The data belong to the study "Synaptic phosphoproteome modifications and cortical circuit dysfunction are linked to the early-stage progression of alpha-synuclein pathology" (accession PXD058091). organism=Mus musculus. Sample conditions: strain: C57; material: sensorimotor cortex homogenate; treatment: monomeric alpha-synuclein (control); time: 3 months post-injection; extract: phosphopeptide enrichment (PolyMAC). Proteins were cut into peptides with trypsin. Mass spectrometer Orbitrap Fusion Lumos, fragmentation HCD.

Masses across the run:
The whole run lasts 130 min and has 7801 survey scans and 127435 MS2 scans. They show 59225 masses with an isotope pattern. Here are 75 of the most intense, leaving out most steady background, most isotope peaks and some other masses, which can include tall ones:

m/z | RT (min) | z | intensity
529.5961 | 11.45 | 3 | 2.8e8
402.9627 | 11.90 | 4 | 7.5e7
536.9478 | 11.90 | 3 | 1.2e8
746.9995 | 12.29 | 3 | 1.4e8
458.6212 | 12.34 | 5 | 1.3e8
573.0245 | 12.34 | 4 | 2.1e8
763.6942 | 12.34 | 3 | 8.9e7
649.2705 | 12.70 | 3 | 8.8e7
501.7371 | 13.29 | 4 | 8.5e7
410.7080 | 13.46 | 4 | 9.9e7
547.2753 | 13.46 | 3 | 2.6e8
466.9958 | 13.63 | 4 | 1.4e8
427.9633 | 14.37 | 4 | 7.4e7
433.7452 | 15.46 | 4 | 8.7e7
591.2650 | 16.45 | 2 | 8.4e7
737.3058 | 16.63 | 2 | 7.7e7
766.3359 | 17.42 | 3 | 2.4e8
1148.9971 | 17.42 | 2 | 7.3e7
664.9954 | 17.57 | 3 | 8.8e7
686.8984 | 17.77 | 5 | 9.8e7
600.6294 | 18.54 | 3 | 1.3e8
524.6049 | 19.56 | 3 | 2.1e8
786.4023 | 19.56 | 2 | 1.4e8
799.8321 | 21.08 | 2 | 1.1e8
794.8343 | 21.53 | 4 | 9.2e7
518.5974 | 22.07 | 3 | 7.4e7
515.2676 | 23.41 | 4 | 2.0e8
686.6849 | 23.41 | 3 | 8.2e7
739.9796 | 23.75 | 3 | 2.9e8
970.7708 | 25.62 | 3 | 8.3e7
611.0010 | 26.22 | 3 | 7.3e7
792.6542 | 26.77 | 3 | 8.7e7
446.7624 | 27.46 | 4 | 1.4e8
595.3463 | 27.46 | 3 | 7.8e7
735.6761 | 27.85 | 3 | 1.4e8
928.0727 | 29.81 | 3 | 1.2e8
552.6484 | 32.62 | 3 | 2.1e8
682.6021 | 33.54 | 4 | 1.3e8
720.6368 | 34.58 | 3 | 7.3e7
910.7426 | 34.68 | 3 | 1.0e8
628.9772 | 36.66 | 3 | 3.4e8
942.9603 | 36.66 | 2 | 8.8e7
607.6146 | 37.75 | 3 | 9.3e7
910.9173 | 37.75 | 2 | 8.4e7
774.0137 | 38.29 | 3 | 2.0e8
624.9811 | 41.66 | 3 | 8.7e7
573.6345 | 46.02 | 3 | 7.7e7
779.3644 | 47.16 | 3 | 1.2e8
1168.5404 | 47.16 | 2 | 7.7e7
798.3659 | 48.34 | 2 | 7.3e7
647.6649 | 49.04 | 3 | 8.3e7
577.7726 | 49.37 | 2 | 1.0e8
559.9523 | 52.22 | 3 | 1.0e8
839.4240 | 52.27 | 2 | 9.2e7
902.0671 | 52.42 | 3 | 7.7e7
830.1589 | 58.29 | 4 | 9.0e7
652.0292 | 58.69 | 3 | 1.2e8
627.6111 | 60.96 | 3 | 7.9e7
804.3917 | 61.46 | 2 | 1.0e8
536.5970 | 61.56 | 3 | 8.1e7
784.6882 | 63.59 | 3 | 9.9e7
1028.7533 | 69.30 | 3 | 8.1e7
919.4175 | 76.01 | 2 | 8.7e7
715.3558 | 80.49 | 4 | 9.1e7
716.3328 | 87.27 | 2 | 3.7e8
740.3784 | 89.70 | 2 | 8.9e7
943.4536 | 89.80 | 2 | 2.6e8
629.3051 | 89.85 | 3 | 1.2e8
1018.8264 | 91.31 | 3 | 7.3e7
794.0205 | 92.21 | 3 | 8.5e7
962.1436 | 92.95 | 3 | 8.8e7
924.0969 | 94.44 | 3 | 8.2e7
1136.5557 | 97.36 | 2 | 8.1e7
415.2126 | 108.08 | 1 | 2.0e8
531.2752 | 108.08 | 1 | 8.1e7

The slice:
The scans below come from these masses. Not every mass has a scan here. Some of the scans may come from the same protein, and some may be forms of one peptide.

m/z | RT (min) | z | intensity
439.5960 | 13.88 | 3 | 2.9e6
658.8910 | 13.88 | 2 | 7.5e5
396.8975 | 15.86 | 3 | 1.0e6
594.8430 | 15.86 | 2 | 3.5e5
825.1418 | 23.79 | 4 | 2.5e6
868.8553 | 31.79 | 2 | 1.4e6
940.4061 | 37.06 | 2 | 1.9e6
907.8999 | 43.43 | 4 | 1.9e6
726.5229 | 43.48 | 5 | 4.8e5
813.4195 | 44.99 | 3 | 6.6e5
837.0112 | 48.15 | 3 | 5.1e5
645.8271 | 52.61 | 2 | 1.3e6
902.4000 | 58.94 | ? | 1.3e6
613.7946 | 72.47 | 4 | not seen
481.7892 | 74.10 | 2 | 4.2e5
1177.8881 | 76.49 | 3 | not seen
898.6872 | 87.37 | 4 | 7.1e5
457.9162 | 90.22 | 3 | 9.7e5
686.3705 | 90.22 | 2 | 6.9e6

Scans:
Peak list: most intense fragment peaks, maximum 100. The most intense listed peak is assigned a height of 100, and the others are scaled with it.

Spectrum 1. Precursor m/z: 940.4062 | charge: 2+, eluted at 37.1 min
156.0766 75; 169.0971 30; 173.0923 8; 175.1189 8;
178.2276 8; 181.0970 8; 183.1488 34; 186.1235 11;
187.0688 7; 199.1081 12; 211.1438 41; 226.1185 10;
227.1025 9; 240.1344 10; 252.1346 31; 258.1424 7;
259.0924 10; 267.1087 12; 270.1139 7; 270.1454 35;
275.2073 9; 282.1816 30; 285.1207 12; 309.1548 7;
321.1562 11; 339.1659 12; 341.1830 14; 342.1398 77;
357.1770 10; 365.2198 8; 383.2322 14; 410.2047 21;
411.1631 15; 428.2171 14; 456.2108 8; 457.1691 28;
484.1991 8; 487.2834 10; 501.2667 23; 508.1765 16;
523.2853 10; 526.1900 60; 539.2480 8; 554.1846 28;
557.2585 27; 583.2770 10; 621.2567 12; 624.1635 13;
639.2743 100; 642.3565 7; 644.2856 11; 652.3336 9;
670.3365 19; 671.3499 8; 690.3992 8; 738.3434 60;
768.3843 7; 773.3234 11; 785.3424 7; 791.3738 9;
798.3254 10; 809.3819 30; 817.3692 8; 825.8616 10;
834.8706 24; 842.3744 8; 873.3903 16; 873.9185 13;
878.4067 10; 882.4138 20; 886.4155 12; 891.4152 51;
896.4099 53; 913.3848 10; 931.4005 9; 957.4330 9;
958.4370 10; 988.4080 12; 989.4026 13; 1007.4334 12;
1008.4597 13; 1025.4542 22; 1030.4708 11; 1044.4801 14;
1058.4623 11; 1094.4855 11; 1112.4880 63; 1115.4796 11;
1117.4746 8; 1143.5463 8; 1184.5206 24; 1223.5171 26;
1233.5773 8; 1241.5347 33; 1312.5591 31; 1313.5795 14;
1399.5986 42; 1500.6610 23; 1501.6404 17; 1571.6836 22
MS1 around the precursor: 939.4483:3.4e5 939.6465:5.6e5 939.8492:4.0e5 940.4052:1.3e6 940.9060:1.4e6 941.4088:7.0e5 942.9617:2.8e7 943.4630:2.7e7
Peaks accounted for:
ion	m/z
y1+ +H	156.08
y2+ +E	285.12
y3+ +G	342.14
y4+ +D	457.17
y5+ +S[Phospho]	624.16
b2+ +LP	211.14
b3+ +A	282.18
b4+ +T	383.23
b7+ +SAE	670.34
b9+ +SE	886.42
b11+ +SA	1044.48
b12+ +V	1143.55
y2-H2O+	267.11
y5-H3PO4+	526.19
y6-H3PO4+	639.27
y7-H3PO4+	738.34
y8-H3PO4+	809.38
y9-H3PO4+	896.41
y10-H3PO4+	1025.45
y11-H3PO4+	1112.49
y12-H3PO4+	1241.53
y12-H3PO4++	621.26
y13-H3PO4+	1312.56
y14-H3PO4+	1399.60
y15-H3PO4+	1500.66
y16-H3PO4+	1571.68
y17-H3PO4++	834.87
b4-H2O+	365.22
b6-H2O+	523.29
b7-H2O+	652.33
a2+	183.15
p-H3PO4++	891.42
p-H2O++	931.40
internal-PA	169.10
internal-AT	173.09
internal-SAV-H2O	240.13
internal-PAT-H2O	252.13
internal-SAV	258.14
internal-PAT	270.15
internal-PATS	357.18
internal-PATSAE	557.26
Possible sequences:
1) LPATSAESESAVIS[Phospho]DGEH - 99%
From: Hydroxymethylglutaryl-coenzyme A synthase C-terminal domain-containing protein (Hmgcs1, Q3UJQ2)

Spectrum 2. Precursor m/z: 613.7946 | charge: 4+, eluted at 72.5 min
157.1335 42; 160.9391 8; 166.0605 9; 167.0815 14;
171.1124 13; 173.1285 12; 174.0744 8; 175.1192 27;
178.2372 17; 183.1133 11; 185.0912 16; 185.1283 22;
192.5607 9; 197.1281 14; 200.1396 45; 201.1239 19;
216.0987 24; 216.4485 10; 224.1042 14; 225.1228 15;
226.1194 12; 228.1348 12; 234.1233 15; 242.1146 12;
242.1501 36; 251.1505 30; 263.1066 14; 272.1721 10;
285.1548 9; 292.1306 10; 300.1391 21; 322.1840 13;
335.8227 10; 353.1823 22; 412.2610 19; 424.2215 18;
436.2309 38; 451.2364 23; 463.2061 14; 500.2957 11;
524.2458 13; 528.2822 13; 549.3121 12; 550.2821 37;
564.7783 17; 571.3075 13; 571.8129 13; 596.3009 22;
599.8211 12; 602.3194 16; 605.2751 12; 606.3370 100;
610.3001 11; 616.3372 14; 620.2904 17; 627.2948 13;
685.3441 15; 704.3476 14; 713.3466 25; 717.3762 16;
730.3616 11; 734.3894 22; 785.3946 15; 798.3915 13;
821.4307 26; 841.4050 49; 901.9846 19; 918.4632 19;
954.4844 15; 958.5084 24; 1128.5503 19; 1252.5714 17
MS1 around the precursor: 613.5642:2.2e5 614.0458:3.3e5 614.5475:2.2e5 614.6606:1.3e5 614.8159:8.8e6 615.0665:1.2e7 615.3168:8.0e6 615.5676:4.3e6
Peaks accounted for:
ion	m/z
y1+ +R	175.12
y2+ +F	322.18
y3+ +N	436.23
y4+ +L	549.31
y5+ +G	606.34
y6+ +Q	734.39
y7+ +S	821.43
y8+ +P	918.46
b2+ +AL	185.13
y6-NH3+	717.38
y8-NH3++	451.24
y17-H3PO4++	954.48
a2+	157.13
internal-GLN	285.15
Possible sequences:
1) ALFDYDKTKDS[Phospho]GLPSQGLNFR - 55%
2) ALFDYDKT[Phospho]KDSGLPSQGLNFR - 35%
3) ALFDY[Phospho]DKTKDSGLPSQGLNFR - 5%
Too few site-determining ions to place the modification firmly.
From: Disks large homolog 1 (Dlg1, Q811D0)

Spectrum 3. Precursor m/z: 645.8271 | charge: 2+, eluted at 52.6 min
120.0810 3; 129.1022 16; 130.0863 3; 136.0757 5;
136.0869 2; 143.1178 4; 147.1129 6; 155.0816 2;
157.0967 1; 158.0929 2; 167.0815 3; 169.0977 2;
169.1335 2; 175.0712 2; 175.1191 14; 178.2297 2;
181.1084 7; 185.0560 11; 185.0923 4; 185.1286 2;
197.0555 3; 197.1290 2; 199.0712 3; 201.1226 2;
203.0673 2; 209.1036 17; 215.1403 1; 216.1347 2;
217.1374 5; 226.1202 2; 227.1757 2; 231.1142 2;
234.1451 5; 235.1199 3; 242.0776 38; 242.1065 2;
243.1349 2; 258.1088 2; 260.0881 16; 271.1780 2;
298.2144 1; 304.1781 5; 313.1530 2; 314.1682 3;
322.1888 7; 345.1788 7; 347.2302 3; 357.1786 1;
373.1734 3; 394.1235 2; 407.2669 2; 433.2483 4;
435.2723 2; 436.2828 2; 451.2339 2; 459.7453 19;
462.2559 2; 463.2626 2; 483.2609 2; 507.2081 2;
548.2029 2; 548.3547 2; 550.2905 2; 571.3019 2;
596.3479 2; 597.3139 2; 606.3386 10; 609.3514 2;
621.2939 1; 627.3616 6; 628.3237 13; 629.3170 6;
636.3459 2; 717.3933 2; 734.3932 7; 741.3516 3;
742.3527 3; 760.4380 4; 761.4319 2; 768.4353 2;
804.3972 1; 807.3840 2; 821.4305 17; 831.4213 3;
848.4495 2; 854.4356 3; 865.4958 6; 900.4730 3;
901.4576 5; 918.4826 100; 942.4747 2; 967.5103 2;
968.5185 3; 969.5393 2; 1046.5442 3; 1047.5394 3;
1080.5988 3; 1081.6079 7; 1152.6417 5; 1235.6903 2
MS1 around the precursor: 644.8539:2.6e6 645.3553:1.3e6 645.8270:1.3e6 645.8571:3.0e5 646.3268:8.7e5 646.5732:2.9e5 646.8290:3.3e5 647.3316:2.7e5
Peaks accounted for:
ion	m/z
y1+ +R	175.12
y2+ +F	322.19
y5+ +GLN	606.34
y6+ +Q	734.39
y7+ +S	821.43
y8+ +P	918.48
y8++	459.75
b2+ +DS	203.07
b3+ +G	260.09
b4+ +L	373.17
y1-NH3+	158.09
y2-H2O+	304.18
y7-NH3+	804.40
y8-H2O+	900.47
y8-NH3+	901.46
y8-NH3++	451.23
b2-H2O+	185.06
b3-H2O+	242.08
a2+	175.07
a4+	345.18
internal-PS-CO	157.10
internal-PS-H2O	167.08
internal-PS	185.09
internal-PSQ	313.15
internal-PSQGL	483.26
imm. F	120.08
Possible sequences:
1) DSGLPSQGLNFR - 98%
From: Disks large homolog 1 (Dlg1, Q811D0)
Probable second peptide in the scan: HALIIYDDLSK, charge 2, m/z 644.35; its peaks: y1+ 147.11, b2+ 209.10, y2+ 234.15, y3+ 347.23, b4+ 435.27, y4+ 462.26, b5+ 548.35

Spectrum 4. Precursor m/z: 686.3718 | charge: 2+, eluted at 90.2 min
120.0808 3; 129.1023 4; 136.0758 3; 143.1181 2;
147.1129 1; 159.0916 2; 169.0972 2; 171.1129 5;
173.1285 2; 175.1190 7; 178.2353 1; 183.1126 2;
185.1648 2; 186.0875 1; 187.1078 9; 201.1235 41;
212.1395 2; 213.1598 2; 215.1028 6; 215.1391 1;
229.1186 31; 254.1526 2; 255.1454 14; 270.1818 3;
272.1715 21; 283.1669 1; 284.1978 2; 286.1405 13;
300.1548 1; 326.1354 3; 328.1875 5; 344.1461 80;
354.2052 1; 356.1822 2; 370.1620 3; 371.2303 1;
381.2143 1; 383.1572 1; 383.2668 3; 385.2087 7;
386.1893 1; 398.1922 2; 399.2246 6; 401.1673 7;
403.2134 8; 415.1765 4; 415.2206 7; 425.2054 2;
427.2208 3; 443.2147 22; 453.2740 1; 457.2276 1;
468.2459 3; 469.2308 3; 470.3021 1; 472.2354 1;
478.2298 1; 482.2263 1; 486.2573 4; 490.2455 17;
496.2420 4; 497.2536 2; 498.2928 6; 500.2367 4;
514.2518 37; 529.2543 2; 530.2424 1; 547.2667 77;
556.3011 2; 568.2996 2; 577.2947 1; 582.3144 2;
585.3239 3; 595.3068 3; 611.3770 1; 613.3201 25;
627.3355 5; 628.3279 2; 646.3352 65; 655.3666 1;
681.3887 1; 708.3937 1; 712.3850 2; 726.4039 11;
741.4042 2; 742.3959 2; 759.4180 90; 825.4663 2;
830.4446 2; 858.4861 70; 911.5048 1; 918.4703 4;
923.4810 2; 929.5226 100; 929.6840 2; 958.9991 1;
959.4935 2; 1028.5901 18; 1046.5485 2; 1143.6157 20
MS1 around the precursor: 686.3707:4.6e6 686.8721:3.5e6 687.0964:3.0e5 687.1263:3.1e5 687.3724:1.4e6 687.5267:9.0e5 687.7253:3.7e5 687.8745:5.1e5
Peaks accounted for:
ion	m/z
y1+ +R	175.12
y2+ +P	272.17
y3+ +M	403.21
y4+ +S	490.25
y5+ +G	547.27
y6+ +V	646.34
y7+ +L	759.42
y8+ +V	858.49
y9+ +A	929.52
y10+ +V	1028.59
y11+ +D	1143.62
b2+ +DL	229.12
b3+ +D	344.15
b4+ +V	443.21
b5+ +A	514.25
b6+ +V	613.32
b7+ +L	726.40
b8+ +V	825.47
y2-NH3+	255.15
y3-NH3+	386.19
y4-H2O+	472.24
y5-H2O+	529.25
y5-NH3+	530.24
y6-H2O+	628.33
y7-H2O+	741.40
y7-NH3+	742.40
y9-H2O+	911.50
b3-H2O+	326.14
b4-H2O+	425.21
b5-H2O+	496.24
b6-H2O+	595.31
b7-H2O+	708.39
a2+	201.12
a4+	415.22
a5+	486.26
a6+	585.32
internal-VA-CO	143.12
internal-VA	171.11
internal-VL-CO	185.16
internal-DV-CO	187.11
internal-VL	213.16
internal-DV	215.10
internal-VAV	270.18
internal-AVL	284.20
internal-DVA	286.14
internal-LDV	328.19
internal-VAVL	383.27
internal-DVAV	385.21
internal-LDVA	399.22
Possible sequences:
1) DLDVAVLVGSMPR - 99%
From: Malate dehydrogenase, cytoplasmic (Mdh1, P14152)

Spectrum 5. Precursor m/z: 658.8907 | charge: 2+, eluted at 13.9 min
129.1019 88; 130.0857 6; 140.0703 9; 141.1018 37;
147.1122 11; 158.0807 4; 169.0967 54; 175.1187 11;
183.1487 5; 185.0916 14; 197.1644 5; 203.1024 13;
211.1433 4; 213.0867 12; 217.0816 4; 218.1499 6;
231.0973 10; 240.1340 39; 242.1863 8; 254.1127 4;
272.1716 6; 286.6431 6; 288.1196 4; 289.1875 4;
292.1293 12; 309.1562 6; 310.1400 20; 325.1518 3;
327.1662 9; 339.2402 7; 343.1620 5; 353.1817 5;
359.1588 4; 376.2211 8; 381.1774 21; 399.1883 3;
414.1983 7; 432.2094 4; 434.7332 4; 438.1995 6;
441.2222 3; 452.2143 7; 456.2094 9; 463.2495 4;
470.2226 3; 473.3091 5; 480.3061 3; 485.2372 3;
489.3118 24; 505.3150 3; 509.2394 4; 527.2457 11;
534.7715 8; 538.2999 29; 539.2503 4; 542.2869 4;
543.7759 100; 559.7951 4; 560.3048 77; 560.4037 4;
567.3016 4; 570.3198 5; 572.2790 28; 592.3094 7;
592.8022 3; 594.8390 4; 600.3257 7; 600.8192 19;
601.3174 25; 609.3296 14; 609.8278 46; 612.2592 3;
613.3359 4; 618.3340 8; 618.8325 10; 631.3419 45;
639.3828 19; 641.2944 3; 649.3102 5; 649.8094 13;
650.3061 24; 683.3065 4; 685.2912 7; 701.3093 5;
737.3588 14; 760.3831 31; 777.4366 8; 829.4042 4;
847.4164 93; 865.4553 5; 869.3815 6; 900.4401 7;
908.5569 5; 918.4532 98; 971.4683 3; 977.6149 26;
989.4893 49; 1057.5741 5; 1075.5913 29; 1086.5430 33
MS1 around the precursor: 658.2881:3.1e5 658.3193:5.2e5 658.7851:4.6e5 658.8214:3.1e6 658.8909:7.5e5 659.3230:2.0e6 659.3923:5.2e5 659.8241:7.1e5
Peaks accounted for:
ion	m/z
y1+ +K	147.11
y4+ +PTK	473.31
y6+ +PS[Phospho]	737.36
y7+ +K	865.46
y9+ +PL	1075.59
y9++	538.30
y10++ +I	594.84
b2+ +KI	242.19
b3+ +P	339.24
y1-H2O+	129.10
y1-NH3+	130.09
y6-H3PO4+	639.38
y9-H3PO4+	977.61
y9-H2O+	1057.57
y9-H3PO4++	489.31
Possible sequences:
1) KIPLKPS[Phospho]PTKK - 90%
From: Phosphatidylinositol 4-phosphate 5-kinase type-1 alpha (Pip5k1a, P70182)
Probable second peptide in the scan: ETPAASEAPSSAAK, charge 2, m/z 658.82; its peaks: y2+ 218.15, b2+ 231.10, y3+ 289.19, y4+ 376.22, b4+ 399.19, y5+ 463.25, b5+ 470.22, y6+ 560.30, y7+ 631.34, y8+ 760.38, y9+ 847.42, y10+ 918.45, y11+ 989.49, y12+ 1086.54

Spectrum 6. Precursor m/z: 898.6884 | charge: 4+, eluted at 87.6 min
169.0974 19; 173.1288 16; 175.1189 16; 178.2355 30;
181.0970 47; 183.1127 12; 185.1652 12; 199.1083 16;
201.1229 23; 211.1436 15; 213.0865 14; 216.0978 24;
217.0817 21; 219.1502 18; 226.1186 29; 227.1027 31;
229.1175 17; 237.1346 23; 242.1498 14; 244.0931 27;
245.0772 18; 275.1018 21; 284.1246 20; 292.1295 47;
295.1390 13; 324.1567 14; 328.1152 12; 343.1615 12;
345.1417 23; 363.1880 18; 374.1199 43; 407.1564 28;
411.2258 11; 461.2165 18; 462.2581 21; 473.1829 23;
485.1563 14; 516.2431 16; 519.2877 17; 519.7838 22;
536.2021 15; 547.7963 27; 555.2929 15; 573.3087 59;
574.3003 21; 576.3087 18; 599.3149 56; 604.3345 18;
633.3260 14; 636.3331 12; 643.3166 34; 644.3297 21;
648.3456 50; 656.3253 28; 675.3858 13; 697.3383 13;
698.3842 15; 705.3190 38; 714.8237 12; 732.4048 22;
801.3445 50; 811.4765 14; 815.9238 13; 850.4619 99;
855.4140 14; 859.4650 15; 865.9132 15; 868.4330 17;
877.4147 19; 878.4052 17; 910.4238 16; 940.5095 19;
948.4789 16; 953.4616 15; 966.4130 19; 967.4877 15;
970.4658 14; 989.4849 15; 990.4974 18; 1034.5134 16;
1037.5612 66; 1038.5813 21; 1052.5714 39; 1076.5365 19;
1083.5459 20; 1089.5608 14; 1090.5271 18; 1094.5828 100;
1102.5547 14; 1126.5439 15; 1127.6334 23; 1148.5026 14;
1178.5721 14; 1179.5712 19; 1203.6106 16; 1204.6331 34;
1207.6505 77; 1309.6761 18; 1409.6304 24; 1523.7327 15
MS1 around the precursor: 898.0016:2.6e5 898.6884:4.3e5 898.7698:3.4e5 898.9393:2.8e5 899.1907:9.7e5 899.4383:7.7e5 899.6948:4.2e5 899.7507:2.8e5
Peaks accounted for:
ion	m/z
y3+ +SEK	363.19
y4+ +V	462.26
y5+ +H	599.31
y6+ +V	698.38
y7+ +L	811.48
y8+ +E	940.51
y9+ +P	1037.56
y9++	519.29
y10+ +G	1094.58
y10++	547.80
y11++ +L	604.33
b2+ +YQ	292.13
b3+ +D	407.16
b4+ +E	536.20
b2-NH3+	275.10
internal-GPE	284.12
internal-PPE	324.16
internal-NEV	343.16
internal-TNE	345.14
internal-DEE	374.12
internal-PPEH	461.22
internal-PPEHI	574.30
internal-PELVHV	675.39
Possible sequences:
1) YQDEEVLPPEHIS[Phospho]PQVTNEVLGPELVHVSEK - 65%
2) YQDEEVLPPEHISPQVT[Phospho]NEVLGPELVHVSEK - 25%
Too few site-determining ions to place the modification firmly.
From: Disks large homolog 1 (Dlg1, Q811D0)

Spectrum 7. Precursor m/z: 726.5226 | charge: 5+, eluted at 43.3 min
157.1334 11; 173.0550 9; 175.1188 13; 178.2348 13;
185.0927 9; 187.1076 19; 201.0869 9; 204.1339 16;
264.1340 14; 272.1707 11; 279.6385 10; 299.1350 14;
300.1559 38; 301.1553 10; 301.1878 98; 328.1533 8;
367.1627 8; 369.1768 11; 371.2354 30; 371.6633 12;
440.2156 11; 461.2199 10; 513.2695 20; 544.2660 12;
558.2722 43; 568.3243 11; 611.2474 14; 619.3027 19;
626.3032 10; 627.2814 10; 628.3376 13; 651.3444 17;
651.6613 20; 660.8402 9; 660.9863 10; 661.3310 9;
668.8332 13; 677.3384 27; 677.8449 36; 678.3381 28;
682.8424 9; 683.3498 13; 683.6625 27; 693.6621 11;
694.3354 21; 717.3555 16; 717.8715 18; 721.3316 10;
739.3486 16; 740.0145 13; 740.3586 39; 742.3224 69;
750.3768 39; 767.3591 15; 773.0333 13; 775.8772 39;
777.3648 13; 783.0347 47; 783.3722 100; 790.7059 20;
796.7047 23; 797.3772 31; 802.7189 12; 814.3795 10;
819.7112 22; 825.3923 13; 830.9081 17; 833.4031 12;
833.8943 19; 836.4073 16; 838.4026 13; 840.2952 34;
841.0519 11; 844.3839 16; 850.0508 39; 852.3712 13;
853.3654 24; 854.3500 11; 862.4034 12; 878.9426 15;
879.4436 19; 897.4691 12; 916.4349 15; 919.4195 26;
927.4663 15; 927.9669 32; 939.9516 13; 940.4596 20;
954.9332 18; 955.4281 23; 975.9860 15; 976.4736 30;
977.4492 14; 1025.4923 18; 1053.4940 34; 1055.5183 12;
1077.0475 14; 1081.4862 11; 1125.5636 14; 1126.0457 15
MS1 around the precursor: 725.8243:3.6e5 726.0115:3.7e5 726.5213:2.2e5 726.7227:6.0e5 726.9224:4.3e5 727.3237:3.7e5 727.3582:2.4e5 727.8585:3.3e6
Peaks accounted for:
ion	m/z
y2+ +GK	204.13
y3+ +P	301.19
y4+ +C[Carbamidomethyl]	461.22
y5+ +P	558.27
y5++	279.64
y7+ +DS[Phospho]	840.30
b2+ +GD	173.06
b10+	916.43
b11+ +H	1053.49
b13++ +PT	626.30
b14++ +L	682.84
b15++ +D	740.36
b16++ +A	775.88
b17++ +N[Deamidated]	833.40
b19++ +GD	919.42
b20++ +A	954.93
b22+++ +LG	693.66
b23+++ +H	739.35
b24+++ +T	773.03
b25+++ +A	796.70
b26+++ +C[Carbamidomethyl]	850.05
y2-NH3+	187.11
y6-H3PO4+	627.28
y7-H3PO4+	742.32
y7-H3PO4++	371.66
b16-NH3++	767.36
internal-LDA	300.16
b14++ isotope	683.35
b20++ isotope	955.43
Possible sequences:
1) GDTSTTKPGAHPTLDAN[Deamidated]GDALGHTAC[Carbamidomethyl]LQDS[Phospho]PC[Carbamidomethyl]PGK - 90%
From: Adhesion G protein-coupled receptor A1 (Adgra1, Q8C4G9)

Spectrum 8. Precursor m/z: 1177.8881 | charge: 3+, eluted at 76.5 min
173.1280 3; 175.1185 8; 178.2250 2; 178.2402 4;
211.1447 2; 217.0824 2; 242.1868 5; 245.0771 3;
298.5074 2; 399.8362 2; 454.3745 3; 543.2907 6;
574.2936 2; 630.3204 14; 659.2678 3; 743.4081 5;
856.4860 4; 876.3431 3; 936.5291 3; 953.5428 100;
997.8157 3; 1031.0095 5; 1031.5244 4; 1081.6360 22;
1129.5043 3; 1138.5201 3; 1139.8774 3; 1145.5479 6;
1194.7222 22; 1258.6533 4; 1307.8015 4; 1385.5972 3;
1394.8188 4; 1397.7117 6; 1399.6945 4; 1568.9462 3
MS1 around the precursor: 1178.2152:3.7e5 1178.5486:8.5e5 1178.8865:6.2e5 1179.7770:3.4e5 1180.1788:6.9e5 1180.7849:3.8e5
Peaks accounted for:
ion	m/z
y1+ +R	175.12
y5+	543.29
y6+ +S	630.32
y7+ +I	743.41
y8+ +L	856.49
y9+ +P	953.54
y10+ +K	1081.64
y11+ +L	1194.72
y12+ +I	1307.80
y13+ +S	1394.82
internal-PL	211.14
internal-ES	217.08
internal-LK	242.19
internal-DE	245.08
Possible sequences:
1) IS[Phospho]ENYSDKSDVENADESSSSILKPLISPAAER - 15%
2) ISENYSDKSDVENADES[Phospho]SSSILKPLISPAAER - 15%
3) ISENYSDKS[Phospho]DVENADESSSSILKPLISPAAER - 15%
4) ISENYS[Phospho]DKSDVENADESSSSILKPLISPAAER - 15%
Too few site-determining ions to place the modification firmly.
From: Electrogenic sodium bicarbonate cotransporter 1 (Slc4a4, O88343), if the peptide is right

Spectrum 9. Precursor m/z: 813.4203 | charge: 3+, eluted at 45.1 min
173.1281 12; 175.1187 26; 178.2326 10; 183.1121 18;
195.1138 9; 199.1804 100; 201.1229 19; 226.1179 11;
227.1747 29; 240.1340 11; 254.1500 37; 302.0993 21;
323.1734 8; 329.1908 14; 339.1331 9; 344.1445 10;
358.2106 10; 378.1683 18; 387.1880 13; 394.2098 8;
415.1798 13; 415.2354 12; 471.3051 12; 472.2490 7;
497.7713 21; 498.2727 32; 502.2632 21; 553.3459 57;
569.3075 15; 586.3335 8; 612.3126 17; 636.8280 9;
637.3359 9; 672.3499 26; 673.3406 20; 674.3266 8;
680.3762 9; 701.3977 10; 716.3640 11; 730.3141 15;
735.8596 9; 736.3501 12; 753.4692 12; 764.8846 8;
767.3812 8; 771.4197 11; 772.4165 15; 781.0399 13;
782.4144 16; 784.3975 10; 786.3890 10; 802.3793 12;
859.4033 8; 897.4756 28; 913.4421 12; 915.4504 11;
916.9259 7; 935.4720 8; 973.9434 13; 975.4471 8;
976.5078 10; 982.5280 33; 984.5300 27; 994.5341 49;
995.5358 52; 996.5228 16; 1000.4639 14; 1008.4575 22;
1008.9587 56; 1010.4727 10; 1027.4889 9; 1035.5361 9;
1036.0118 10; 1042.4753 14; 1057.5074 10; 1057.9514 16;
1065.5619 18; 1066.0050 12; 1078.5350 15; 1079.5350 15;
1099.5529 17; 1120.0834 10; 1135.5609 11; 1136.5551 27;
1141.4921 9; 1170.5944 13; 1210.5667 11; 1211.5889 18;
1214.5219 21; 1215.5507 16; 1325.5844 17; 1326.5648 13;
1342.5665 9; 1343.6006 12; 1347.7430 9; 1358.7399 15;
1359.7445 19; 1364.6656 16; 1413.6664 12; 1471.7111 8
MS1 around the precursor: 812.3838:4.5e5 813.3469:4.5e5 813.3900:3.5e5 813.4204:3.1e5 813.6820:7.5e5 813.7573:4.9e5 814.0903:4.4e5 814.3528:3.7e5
Peaks accounted for:
ion	m/z
y3+ +PNK	358.21
y4+ +G	415.24
y5+ +S	502.26
y9+	897.48
y10+ +P	994.53
y10++	497.77
y11+ +A	1065.56
y14+ +PPV	1358.74
b2+ +LS	201.12
b7+	701.40
y8-H2O+	782.41
y10-H2O+	976.51
b2-H2O+	183.11
b3-H2O+	254.15
b10-H3PO4+	982.53
a2+	173.13
internal-PPQ	323.17
internal-APPQ	394.21
y10+ isotope	995.54
y14+ isotope	1359.74
Possible sequences:
1) LSAVSSRPTT[Phospho]PPVAPPQAVSGPNK - 65%
2) LSAVSSRPT[Phospho]TPPVAPPQAVSGPNK - 15%
Too few site-determining ions to place the modification firmly.
From: Transcription initiation factor TFIID subunit 9B (Taf9b, Q6NZA9)

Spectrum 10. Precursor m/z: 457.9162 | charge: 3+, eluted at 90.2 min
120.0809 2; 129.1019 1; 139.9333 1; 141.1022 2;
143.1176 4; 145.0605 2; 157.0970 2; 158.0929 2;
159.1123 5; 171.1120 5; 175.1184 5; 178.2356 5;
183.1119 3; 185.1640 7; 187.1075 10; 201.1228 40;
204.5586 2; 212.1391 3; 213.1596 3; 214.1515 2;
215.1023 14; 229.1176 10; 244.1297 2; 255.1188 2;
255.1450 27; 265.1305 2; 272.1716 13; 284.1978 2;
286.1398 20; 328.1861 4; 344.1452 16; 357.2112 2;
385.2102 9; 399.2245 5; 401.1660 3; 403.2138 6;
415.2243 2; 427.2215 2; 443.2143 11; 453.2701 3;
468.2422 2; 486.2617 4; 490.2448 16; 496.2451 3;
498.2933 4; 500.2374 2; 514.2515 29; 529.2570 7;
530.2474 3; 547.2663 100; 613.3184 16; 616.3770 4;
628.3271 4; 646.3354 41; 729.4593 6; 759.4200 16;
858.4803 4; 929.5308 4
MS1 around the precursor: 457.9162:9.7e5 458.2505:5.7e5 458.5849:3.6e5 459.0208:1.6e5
The same neutral mass as scan 4, at another charge and at about the same time. The peaks in common include scan 4's y2+, y3+, y4+, y5+, y6+, y7+, y8+ and y9+.
Peaks accounted for:
ion	m/z
y1+ +R	175.12
y2+ +P	272.17
y3+ +M	403.21
y4+ +S	490.24
y5+ +G	547.27
y6+ +V	646.34
y7+ +L	759.42
y8+ +V	858.48
y9+ +A	929.53
b2+ +DL	229.12
b3+ +D	344.15
b4+ +V	443.21
b5+ +A	514.25
b6+ +V	613.32
y1-NH3+	158.09
y2-NH3+	255.15
y5-H2O+	529.26
y5-H2O++	265.13
y6-H2O+	628.33
b5-H2O+	496.25
a2+	201.12
internal-VG-CO	129.10
internal-VA-CO	143.12
internal-GS	145.06
internal-VG	157.10
internal-VA	171.11
internal-VL-CO	185.16
internal-DV-CO	187.11
internal-VL	213.16
internal-DV	215.10
internal-VGS	244.13
internal-AVL	284.20
internal-DVA	286.14
internal-LDV	328.19
internal-LVGS	357.21
internal-DVAV	385.21
internal-LDVA	399.22
Possible sequences:
1) DLDVAVLVGSMPR - 99%
From: Malate dehydrogenase, cytoplasmic (Mdh1, P14152)

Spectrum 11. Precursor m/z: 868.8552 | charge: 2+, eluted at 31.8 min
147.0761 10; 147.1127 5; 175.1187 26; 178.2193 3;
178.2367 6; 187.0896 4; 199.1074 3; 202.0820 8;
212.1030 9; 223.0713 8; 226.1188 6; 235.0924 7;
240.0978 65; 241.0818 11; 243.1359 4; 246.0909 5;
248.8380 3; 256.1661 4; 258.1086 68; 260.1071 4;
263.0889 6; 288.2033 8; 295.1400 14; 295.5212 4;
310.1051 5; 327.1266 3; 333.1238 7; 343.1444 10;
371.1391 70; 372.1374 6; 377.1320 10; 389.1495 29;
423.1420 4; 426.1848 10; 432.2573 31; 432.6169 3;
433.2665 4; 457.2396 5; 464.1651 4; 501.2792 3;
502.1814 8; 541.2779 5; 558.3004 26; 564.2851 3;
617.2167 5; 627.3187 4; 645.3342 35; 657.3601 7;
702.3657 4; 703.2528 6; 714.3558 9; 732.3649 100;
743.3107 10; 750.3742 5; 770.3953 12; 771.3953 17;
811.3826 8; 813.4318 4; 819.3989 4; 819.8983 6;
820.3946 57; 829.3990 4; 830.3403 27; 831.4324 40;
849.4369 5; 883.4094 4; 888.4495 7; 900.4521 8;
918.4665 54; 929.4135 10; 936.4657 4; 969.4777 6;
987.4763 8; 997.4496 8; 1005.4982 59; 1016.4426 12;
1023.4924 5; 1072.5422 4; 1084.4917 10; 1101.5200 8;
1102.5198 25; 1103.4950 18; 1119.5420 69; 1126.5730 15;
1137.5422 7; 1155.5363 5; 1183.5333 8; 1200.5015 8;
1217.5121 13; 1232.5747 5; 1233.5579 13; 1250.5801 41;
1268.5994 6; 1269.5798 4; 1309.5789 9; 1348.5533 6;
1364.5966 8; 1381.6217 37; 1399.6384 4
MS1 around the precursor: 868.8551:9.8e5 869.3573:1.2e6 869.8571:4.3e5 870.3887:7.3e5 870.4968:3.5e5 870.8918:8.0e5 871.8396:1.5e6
Peaks accounted for:
ion	m/z
y1+ +R	175.12
y2+ +L	288.20
y4+ +GS	432.26
y7+ +SGS[Phospho]	743.31
y8+ +S	830.34
y9+ +V	929.41
y10+ +S	1016.44
y12+ +NS	1217.51
y13+ +M	1348.55
b2+ +EQ	258.11
b3+ +M	389.15
y5-H3PO4+	501.28
y6-H3PO4+	558.30
y7-H3PO4+	645.33
y8-H3PO4+	732.36
y9-H3PO4+	831.43
y10-H3PO4+	918.47
y11-H3PO4+	1005.50
y12-H3PO4+	1119.54
y12-NH3+	1200.50
y13-H3PO4+	1250.58
y14-H3PO4+	1381.62
b2-H2O+	240.10
b2-NH3+	241.08
b3-H2O+	371.14
b4-H2O+	502.18
b6-H2O+	703.25
internal-NS	202.08
internal-MM-CO	235.09
internal-MN	246.09
internal-QM	260.11
internal-MM	263.09
internal-MNS	333.12
internal-MMN	377.13
internal-MMNS	464.17
Possible sequences:
1) EQMMNSSVSSGS[Phospho]GSLR - 95%
From: Disks large homolog 1 (Dlg1, Q811D0)

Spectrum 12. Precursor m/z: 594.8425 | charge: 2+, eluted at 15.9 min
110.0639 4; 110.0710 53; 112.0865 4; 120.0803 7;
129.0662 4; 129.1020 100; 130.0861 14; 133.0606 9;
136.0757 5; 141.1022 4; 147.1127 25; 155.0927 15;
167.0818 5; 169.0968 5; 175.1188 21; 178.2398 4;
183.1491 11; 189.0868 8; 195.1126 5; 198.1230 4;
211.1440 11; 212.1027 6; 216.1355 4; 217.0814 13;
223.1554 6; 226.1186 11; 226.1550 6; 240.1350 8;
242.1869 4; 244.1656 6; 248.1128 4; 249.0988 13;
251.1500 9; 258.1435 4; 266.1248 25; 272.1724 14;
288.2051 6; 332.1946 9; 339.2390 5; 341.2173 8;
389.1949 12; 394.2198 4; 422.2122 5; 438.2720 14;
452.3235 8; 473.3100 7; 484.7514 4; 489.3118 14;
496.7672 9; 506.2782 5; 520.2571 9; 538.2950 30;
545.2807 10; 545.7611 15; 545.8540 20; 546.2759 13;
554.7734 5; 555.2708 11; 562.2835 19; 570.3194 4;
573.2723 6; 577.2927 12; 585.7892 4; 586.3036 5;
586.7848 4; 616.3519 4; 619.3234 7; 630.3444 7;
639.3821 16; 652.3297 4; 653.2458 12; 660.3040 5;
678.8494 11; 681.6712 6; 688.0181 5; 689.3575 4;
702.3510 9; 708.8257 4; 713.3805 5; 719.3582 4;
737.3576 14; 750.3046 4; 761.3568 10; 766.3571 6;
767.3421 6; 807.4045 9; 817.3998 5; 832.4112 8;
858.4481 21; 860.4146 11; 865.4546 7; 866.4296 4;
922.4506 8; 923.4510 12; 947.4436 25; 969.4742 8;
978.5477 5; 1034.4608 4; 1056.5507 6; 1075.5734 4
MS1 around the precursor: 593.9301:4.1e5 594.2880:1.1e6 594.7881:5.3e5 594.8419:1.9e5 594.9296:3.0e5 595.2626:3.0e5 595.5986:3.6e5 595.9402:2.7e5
Compared with scan 5, the neutral mass is about 128.10 Da lighter. Recurring here: scan 5's y1+, y4+, y6+, y7+ and y9++. Moved by the same mass: that scan's b3+ to 211.14 (b2+ here).
Peaks accounted for:
ion	m/z
y1+ +K	147.11
y4+ +PTK	473.31
y6+ +PS[Phospho]	737.36
y7+ +K	865.45
y8+ +L	978.55
y9++ +P	538.30
b2+ +IP	211.14
b4+ +LK	452.32
y1-H2O+	129.10
y1-NH3+	130.09
y6-H3PO4+	639.38
y9-H3PO4++	489.31
a2+	183.15
p-H3PO4++	545.85
Possible sequences:
1) IPLKPS[Phospho]PTKK - 98%
From: Phosphatidylinositol 4-phosphate 5-kinase type-1 alpha (Pip5k1a, P70182)

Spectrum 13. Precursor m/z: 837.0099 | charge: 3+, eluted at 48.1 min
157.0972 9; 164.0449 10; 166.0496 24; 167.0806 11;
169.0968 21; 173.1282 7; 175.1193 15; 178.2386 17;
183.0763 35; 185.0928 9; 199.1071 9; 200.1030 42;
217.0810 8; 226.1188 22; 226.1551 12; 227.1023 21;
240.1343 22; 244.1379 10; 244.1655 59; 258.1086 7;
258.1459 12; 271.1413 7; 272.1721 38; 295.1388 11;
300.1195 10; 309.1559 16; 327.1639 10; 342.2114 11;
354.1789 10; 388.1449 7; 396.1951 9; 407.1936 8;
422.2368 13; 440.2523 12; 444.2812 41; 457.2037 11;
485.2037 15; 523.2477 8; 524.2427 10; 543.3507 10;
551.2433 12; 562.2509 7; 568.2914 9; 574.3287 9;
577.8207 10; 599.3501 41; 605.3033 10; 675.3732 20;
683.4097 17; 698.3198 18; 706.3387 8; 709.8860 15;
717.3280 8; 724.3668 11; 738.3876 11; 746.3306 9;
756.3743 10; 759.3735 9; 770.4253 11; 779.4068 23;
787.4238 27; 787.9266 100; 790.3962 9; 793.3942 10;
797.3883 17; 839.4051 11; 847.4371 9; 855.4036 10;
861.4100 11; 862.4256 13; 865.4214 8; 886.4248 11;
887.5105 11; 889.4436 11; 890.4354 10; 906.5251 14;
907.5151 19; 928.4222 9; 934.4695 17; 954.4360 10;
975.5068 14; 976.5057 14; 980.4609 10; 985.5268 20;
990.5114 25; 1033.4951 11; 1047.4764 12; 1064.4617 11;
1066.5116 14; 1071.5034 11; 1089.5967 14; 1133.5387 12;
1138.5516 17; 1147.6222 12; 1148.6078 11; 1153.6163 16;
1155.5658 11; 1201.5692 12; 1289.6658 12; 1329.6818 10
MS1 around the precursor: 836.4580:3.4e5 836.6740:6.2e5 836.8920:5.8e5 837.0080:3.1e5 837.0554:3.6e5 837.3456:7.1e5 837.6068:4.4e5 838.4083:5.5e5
Peaks accounted for:
ion	m/z
y4+	444.28
y5+ +V	543.35
y8+ +SEK	887.51
y10+ +PY	1147.62
y10++	574.33
b3+ +GSL	258.15
y11-H2O+	1289.67
b3-H2O+	240.13
Possible sequences:
1) GSLDSDNDDS[Phospho]DC[Carbamidomethyl]PYSEKVPSIK via the M+1 peak - 35%
2) GSLDS[Phospho]DNDDSDC[Carbamidomethyl]PYSEKVPSIK via the M+1 peak - 20%
Too few site-determining ions to place the modification firmly.
From: Electrogenic sodium bicarbonate cotransporter 1 (Slc4a4, O88343), if the peptide is right

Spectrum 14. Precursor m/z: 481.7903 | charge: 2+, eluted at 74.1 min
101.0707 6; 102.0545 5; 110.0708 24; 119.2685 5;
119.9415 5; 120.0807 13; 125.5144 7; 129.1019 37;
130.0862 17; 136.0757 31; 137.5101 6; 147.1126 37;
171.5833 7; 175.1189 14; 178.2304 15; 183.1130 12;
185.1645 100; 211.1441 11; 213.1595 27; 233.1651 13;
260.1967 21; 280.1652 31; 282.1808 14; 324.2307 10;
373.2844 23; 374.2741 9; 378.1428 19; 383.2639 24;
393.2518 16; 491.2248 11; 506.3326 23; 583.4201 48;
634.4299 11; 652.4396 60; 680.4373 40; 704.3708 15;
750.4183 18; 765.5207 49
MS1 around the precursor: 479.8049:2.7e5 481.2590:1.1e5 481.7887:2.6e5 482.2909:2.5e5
Peaks accounted for:
ion	m/z
y1+ +K	147.11
y2+ +I	260.20
y3+ +I	373.28
y5+ +PL	583.42
y6+ +S[Phospho]	750.42
b2+ +VL	213.16
y1-H2O+	129.10
y1-NH3+	130.09
y6-H3PO4+	652.44
y7-H3PO4+	765.52
y7-H3PO4++	383.26
b3-H3PO4+	282.18
a2+	185.16
internal-PL	211.14
internal-PLI	324.23
internal-LS[Phospho]P	378.14
internal-LS[Phospho]PL	491.22
Possible sequences:
1) VLS[Phospho]PLIIK - 95%
From: E3 ubiquitin-protein ligase RNF169 (Rnf169, E9Q7F2)

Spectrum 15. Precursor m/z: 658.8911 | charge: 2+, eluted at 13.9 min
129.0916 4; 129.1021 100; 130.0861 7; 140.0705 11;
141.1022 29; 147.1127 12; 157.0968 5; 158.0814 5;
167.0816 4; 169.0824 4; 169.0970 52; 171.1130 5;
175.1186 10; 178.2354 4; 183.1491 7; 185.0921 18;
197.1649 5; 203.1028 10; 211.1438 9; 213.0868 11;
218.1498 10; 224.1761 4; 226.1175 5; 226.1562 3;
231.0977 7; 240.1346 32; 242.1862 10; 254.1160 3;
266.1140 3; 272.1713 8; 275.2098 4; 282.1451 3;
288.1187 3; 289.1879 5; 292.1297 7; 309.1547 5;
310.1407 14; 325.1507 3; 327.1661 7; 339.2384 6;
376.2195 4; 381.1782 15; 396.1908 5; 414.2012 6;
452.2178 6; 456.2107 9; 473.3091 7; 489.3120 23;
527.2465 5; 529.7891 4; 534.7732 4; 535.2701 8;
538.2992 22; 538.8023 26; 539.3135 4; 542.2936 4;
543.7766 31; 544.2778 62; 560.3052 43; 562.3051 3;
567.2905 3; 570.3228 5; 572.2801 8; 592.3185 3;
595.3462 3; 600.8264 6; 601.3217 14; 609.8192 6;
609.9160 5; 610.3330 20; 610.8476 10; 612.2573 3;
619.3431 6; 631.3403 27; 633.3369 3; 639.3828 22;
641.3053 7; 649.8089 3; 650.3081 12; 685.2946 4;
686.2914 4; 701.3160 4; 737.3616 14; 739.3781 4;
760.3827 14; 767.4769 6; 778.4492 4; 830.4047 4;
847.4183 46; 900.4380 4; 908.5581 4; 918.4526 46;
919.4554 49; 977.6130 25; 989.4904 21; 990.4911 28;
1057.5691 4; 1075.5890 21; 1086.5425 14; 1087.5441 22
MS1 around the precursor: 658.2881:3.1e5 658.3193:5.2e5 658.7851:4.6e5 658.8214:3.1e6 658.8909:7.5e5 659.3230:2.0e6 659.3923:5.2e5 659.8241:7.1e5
Same precursor as scan 5 and at about the same time. Shared peaks include scan 5's b2+, b3+, y1+, y4+, y6+, y9+ and y9++.
Peaks accounted for:
ion	m/z
y1+ +K	147.11
y2+ +K	275.21
y4+ +PT	473.31
y6+ +PS[Phospho]	737.36
y9+ +PLK	1075.59
y9++	538.30
b2+ +KI	242.19
b3+ +P	339.24
y1-H2O+	129.10
y1-NH3+	130.09
y6-H3PO4+	639.38
y7-H3PO4+	767.48
y9-H3PO4+	977.61
y9-H2O+	1057.57
y9-H3PO4++	489.31
y9-NH3++	529.79
b2-H2O+	224.18
y9++ isotope	538.80
Possible sequences:
1) KIPLKPS[Phospho]PTKK - 98%
From: Phosphatidylinositol 4-phosphate 5-kinase type-1 alpha (Pip5k1a, P70182)
Probable second peptide in the scan: ETPAASEAPSSAAK, charge 2, m/z 658.82; its peaks: y2+ 218.15, b2+ 231.10, y3+ 289.19, y4+ 376.22, y6+ 560.31, y7+ 631.34, y8+ 760.38, y9+ 847.42, y10+ 918.45, y11+ 989.49, y12+ 1086.54

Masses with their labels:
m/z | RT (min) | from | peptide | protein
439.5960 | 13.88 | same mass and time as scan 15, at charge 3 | KIPLKPS[Phospho]PTKK | Pip5k1a
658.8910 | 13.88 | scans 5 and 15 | KIPLKPS[Phospho]PTKK | Pip5k1a
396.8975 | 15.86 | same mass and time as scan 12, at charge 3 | IPLKPS[Phospho]PTKK | Pip5k1a
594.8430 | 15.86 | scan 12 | IPLKPS[Phospho]PTKK | Pip5k1a
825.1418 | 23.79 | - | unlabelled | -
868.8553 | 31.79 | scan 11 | EQMMNSSVSSGS[Phospho]GSLR | Dlg1
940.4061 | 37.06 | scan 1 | LPATSAESESAVIS[Phospho]DGEH | Hmgcs1
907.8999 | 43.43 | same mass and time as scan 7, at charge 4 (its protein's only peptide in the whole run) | GDTSTTKPGAHPTLDAN[Deamidated]GDALGHTAC[Carbamidomethyl]LQDS[Phospho]PC[Carbamidomethyl]PGK | Adgra1 (rests on one peptide)
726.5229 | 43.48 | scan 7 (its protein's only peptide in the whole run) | GDTSTTKPGAHPTLDAN[Deamidated]GDALGHTAC[Carbamidomethyl]LQDS[Phospho]PC[Carbamidomethyl]PGK | Adgra1 (rests on one peptide)
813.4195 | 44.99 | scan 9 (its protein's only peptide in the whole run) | LSAVSSRPTT[Phospho]PPVAPPQAVSGPNK (site uncertain) | Taf9b (rests on one peptide)
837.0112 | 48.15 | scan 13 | GSLDSDNDDS[Phospho]DC[Carbamidomethyl]PYSEKVPSIK via the M+1 peak (only a guess) | Slc4a4, if the peptide is right
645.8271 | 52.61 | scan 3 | DSGLPSQGLNFR | Dlg1
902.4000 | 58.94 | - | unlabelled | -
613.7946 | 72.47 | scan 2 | ALFDYDKTKDS[Phospho]GLPSQGLNFR (site uncertain) | Dlg1
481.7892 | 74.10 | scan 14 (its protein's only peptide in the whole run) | VLS[Phospho]PLIIK | Rnf169 (rests on one peptide)
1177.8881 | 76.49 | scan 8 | IS[Phospho]ENYSDKSDVENADESSSSILKPLISPAAER (only a guess) | Slc4a4, if the peptide is right
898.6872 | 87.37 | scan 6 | YQDEEVLPPEHIS[Phospho]PQVTNEVLGPELVHVSEK (site uncertain) | Dlg1
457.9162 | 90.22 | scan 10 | DLDVAVLVGSMPR | Mdh1
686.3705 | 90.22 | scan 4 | DLDVAVLVGSMPR | Mdh1

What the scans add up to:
- Scans 2, 3, 6 and 11: 4 peptides of Disks large homolog 1 (Dlg1, Q811D0). These scans cover residues 110-140, 562-577 and 588-608 of its 905 residues.
- Scans 5, 12 and 15: 2 peptides of Phosphatidylinositol 4-phosphate 5-kinase type-1 alpha (Pip5k1a, P70182). These scans cover residues 437-447 of its 546 residues.